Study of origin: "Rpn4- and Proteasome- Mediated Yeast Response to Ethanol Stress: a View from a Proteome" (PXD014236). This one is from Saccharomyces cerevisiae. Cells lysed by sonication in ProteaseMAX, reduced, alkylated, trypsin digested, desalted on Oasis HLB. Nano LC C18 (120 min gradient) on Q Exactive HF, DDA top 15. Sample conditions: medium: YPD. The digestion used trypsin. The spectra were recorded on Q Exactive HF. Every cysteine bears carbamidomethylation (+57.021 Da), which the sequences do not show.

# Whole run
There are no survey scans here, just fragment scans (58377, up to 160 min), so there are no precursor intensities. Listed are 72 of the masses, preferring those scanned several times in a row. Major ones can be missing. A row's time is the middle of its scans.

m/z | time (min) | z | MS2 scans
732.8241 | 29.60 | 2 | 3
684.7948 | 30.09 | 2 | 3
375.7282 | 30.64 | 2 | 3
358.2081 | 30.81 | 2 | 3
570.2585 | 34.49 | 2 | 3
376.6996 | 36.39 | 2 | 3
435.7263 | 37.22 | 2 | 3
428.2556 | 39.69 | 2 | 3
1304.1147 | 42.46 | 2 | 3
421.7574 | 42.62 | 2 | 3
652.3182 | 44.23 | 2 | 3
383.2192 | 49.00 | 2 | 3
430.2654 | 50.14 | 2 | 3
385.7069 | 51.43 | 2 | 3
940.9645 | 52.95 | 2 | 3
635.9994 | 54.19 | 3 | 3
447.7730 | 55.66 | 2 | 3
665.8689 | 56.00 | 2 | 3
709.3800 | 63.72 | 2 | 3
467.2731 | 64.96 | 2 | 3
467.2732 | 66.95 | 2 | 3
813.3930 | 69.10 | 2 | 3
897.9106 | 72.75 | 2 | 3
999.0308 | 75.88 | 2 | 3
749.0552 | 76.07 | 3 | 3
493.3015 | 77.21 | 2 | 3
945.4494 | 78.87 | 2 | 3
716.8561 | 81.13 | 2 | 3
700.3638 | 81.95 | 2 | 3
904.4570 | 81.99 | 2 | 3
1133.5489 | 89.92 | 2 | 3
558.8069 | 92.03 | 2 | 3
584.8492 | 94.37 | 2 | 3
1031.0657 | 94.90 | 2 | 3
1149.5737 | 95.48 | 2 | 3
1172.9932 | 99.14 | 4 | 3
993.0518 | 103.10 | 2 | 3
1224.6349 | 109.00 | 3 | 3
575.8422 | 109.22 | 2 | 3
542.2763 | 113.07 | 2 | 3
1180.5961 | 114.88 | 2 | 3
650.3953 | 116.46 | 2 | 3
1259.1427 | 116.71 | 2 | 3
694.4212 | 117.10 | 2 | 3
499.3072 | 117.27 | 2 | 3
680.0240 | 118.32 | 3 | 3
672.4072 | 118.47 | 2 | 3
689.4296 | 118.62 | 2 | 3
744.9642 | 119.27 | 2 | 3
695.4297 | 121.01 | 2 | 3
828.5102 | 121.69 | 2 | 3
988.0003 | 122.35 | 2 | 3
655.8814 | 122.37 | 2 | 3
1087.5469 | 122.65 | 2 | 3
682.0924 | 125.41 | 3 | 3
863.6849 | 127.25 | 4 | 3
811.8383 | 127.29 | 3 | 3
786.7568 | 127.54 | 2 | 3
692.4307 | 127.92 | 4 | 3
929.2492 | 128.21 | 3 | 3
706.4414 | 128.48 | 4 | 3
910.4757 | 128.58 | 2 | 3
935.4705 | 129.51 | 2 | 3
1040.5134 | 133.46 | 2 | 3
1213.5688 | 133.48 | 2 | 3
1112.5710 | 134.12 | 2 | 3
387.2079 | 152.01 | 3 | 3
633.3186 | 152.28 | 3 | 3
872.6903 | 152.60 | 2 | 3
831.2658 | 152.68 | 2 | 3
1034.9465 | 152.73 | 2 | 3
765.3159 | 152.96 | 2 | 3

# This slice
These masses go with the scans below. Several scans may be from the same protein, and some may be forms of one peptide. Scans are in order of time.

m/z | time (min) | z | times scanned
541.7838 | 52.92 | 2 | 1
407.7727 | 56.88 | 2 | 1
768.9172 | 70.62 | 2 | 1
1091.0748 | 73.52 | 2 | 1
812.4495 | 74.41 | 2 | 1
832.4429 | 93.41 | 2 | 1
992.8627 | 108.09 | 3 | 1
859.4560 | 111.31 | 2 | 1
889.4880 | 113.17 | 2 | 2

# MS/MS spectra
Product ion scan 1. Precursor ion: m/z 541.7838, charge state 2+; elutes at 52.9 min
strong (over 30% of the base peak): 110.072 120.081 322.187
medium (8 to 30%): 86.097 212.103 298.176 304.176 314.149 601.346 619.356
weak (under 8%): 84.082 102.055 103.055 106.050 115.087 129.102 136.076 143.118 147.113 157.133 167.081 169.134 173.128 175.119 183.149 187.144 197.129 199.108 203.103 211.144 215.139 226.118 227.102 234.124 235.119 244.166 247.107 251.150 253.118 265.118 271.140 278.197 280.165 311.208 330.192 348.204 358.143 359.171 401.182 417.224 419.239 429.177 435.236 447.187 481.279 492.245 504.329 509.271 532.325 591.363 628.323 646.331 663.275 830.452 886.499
Assignments: -
Peptide call: not identified

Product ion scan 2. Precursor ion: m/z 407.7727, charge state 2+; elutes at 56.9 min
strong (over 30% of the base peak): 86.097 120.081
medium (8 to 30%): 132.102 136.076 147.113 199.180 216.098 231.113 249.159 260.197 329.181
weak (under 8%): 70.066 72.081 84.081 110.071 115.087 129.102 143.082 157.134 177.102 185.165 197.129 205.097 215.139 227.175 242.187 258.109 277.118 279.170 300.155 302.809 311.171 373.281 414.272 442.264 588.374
Assignments:
ion	m/z
y1	147.113
y2	260.197
y3	373.281
b2	215.139
b3	329.181
b4	442.264
y1-H2O	129.102
y2-H2O	242.187
b2-H2O	197.129
b3-H2O	311.171
a4	414.272
int(IL-CO)	199.180
int(TN)	216.098
int(IL)	227.175
Imm-K-NH3	84.081
Imm-L/I	86.097
Peptide call: LTNILLK
Conf.: 65%

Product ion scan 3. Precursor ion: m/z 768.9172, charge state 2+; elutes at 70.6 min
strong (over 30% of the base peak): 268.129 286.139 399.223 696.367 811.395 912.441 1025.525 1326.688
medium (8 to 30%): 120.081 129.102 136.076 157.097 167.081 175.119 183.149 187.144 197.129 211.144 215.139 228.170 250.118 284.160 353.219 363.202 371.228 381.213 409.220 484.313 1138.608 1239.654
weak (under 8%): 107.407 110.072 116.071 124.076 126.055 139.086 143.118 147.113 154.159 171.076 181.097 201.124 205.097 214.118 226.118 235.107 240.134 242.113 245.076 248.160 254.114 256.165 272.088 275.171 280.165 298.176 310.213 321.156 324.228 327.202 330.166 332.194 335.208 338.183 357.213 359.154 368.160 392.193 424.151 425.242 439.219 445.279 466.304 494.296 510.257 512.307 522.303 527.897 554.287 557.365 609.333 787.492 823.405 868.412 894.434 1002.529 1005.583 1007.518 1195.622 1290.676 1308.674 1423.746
Assignments:
ion	m/z
y1	175.119
y2	338.183
y3	409.220
y4	522.303
y5	609.333
y6	696.367
y7	811.395
y8	912.441
y9	1025.525
y10	1138.608
y11	1239.654
y12	1326.688
y13	1423.746
b2	211.144
b3	298.176
b4	399.223
b5	512.307
y2-NH3	321.156
y3-NH3	392.193
y8-H2O	894.434
y9-H2O	1007.518
y12-H2O	1308.674
b3-H2O	280.165
b4-H2O	381.213
b5-H2O	494.296
a2	183.149
a4	371.228
a5	484.313
int(TL-CO)	187.144
int(TL-H2O)	197.129
int(SI)	201.124
int(TL)	215.139
int(AY)	235.107
int(PST-H2O)	268.129
int(PST)	286.139
int(ITD)	330.166
Imm-Y	136.076
Peptide call: IPSTLITDSSIAYR
Conf.: 99%
Protein: Methylthioribose-1-phosphate isomerase (MRI1, Q06489)

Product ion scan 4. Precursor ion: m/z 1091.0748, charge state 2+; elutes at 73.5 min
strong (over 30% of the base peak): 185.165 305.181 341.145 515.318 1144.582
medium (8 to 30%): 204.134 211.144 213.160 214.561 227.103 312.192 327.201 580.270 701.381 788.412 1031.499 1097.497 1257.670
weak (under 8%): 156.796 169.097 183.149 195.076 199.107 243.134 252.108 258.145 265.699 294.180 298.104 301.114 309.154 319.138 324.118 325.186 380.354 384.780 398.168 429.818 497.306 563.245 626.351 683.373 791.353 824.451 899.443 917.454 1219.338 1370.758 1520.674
Assignments:
ion	m/z
y2	204.134
y3	305.181
y5	515.318
y7	701.381
y8	788.412
y9	917.454
y10	1031.499
y11	1144.582
y12	1257.670
y13	1370.758
b2	213.160
b3	327.201
y5-H2O	497.306
y6-H2O	626.351
y7-H2O	683.373
y9-H2O	899.443
a2	185.165
int(PI-CO)	183.149
int(PE-CO)	199.107
int(PI)	211.144
int(PE)	227.103
int(GSL)	258.145
int(PIT-H2O)	294.180
int(ENG)	301.114
int(PIT)	312.192
int(INP)	325.186
int(NPE)	341.145
int(PENG)	398.168
Peptide call: VINPENGSLILNESGEPITGK
Conf.: 99%
Protein: Methylthioribose-1-phosphate isomerase (MRI1, Q06489)

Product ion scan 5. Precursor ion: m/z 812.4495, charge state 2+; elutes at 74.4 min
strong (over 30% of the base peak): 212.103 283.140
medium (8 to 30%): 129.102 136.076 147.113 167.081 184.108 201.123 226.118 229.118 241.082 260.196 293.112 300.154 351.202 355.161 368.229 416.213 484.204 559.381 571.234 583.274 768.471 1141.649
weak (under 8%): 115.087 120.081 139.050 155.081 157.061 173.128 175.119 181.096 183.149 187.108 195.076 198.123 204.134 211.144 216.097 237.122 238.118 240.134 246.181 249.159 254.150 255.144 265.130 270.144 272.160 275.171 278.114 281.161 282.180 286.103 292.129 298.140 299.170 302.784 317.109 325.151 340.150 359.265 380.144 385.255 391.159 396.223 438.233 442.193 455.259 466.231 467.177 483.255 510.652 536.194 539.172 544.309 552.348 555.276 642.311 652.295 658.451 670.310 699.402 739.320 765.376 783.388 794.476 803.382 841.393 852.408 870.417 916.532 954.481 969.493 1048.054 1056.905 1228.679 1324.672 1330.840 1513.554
Assignments:
ion	m/z
y1	147.113
y2	260.196
y3	359.265
y5	559.381
y6	658.451
y8	916.532
y10	1141.649
y11	1228.679
b2	212.103
b3	283.140
b4	396.223
b5	483.255
y1-H2O	129.102
b2-NH3	195.076
b3-H2O	265.130
b5-NH3	466.231
a2	184.108
a3	255.144
a4	368.229
a5	455.259
int(AIS-H2O)	254.150
int(AIS)	272.160
int(NAI)	299.170
int(PQE)	355.161
int(SPQE)	442.193
int(PQEE)	484.204
int(PQEEV)	583.274
Peptide call: PNAISPQEEVSLVIK
Conf.: 99%
Protein: Dolichyl-diphosphooligosaccharide--protein glycosyltransferase subunit 1 (OST1, P41543)

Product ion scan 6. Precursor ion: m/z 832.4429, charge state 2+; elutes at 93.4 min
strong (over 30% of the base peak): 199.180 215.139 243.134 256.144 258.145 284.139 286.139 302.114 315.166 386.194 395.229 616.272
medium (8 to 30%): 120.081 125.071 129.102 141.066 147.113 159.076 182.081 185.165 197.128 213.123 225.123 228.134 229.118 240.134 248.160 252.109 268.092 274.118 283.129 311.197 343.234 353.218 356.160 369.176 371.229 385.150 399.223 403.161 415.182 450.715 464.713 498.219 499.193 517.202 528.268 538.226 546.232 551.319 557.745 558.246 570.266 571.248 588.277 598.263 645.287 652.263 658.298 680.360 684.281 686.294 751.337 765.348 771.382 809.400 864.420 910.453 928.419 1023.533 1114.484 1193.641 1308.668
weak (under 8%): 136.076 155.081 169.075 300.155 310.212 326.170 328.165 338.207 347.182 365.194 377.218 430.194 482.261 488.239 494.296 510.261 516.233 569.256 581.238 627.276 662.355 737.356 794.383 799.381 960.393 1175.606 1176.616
Assignments:
ion	m/z
y1	147.113
y2	248.160
y3	395.229
y4	494.296
y5	551.319
y6	680.360
y7	809.400
y8	910.453
y9	1023.533
y11	1193.641
y12	1308.668
b2	243.134
b5	528.268
y1-H2O	129.102
y3-H2O	377.218
y6-H2O	662.355
y11-NH3	1176.616
b2-H2O	225.123
b3-H2O	338.207
b5-H2O	510.261
a2	215.139
int(IDG)	286.139
int(LIDG)	399.223
int(EEGV)	415.182
Imm-F	120.081
Peptide call: ELIDGIITEEGVFTK
Conf.: 99%
Protein: Methylthioribose-1-phosphate isomerase (MRI1, Q06489)

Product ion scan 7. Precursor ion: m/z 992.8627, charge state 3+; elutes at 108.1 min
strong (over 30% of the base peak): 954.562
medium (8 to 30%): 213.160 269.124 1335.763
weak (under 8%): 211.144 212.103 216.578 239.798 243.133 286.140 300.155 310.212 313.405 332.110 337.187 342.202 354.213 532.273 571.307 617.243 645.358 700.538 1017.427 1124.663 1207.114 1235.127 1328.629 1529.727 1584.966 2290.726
Assignments:
ion	m/z
y4	532.273
y5	645.358
y8	954.562
y10	1124.663
y12	1335.763
b2	213.160
b3	342.202
int(IP)	211.144
int(PN)	212.103
int(LE)	243.133
int(PNG)	269.124
int(LEG)	300.155
int(PLV)	310.212
int(SDE)	332.110
Peptide call: VLEGISDEDIKDVDIPNGIPLVIELDR
Conf.: 90%
Protein: Phosphoglycerate mutase 3 (GPM3, Q12326)

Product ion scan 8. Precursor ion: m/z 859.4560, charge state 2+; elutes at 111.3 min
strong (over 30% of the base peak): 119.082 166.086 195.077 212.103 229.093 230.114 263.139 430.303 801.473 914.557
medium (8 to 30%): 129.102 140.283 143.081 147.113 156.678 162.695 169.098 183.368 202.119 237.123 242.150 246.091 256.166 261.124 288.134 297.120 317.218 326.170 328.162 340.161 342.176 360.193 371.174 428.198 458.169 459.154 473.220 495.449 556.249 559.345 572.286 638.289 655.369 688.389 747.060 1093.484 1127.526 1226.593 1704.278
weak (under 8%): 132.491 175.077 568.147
Assignments:
ion	m/z
y1	147.113
y3	317.218
y4	430.303
y5	559.345
y6	688.389
y7	801.473
y8	914.557
b2	230.114
y1-H2O	129.102
b2-H2O	212.103
b3-H2O	340.161
a2	202.119
Peptide call: TQQTMDVILEELGLK
Conf.: 99%
Protein: Phosphoglycerate mutase 3 (GPM3, Q12326)

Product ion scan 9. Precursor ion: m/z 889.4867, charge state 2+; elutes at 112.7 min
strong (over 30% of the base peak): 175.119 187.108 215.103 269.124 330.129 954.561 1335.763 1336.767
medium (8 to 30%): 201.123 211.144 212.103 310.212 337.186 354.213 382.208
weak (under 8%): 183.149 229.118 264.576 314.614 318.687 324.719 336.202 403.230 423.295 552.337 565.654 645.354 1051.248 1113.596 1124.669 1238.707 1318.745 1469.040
Against scan 7, this peptide measures about 1198.61 Da lighter. Recurring here: that scan's y5, y8, y10 and y12.
Assignments:
ion	m/z
y1	175.119
y3	403.230
y5	645.354
y8	954.561
y10	1124.669
y11	1238.707
y12	1335.763
b2	215.103
b3	330.129
y12-NH3	1318.745
a2	187.108
int(IP-CO)	183.149
int(DI-CO)	201.123
int(IP)	211.144
int(PN)	212.103
int(DI)	229.118
int(PNG)	269.124
int(PLV)	310.212
int(IPNG)	382.208
int(IPLV)	423.295
int(PLVIE)	552.337
y12 13C	1336.767
Peptide call: DVDIPNGIPLVIELDR
Conf.: 99%
Protein: Phosphoglycerate mutase 3 (GPM3, Q12326)

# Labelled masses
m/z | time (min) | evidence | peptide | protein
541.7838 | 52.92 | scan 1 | unknown | -
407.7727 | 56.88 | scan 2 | LTNILLK (uncertain) | -
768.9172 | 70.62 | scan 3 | IPSTLITDSSIAYR | MRI1
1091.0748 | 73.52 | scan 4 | VINPENGSLILNESGEPITGK | MRI1
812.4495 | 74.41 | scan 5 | PNAISPQEEVSLVIK | OST1
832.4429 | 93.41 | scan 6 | ELIDGIITEEGVFTK | MRI1
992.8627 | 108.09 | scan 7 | VLEGISDEDIKDVDIPNGIPLVIELDR | GPM3
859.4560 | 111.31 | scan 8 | TQQTMDVILEELGLK | GPM3
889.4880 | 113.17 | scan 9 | DVDIPNGIPLVIELDR | GPM3

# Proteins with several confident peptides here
- Scans 3, 4 and 6: 3 peptides of Methylthioribose-1-phosphate isomerase (MRI1, Q06489). These scans cover residues 251-264, 344-364 and 385-399 of its 411 residues.
- Scans 7, 8 and 9: 3 peptides of Phosphoglycerate mutase 3 (GPM3, Q12326). These scans cover residues 71-85 and 245-271 of its 303 residues.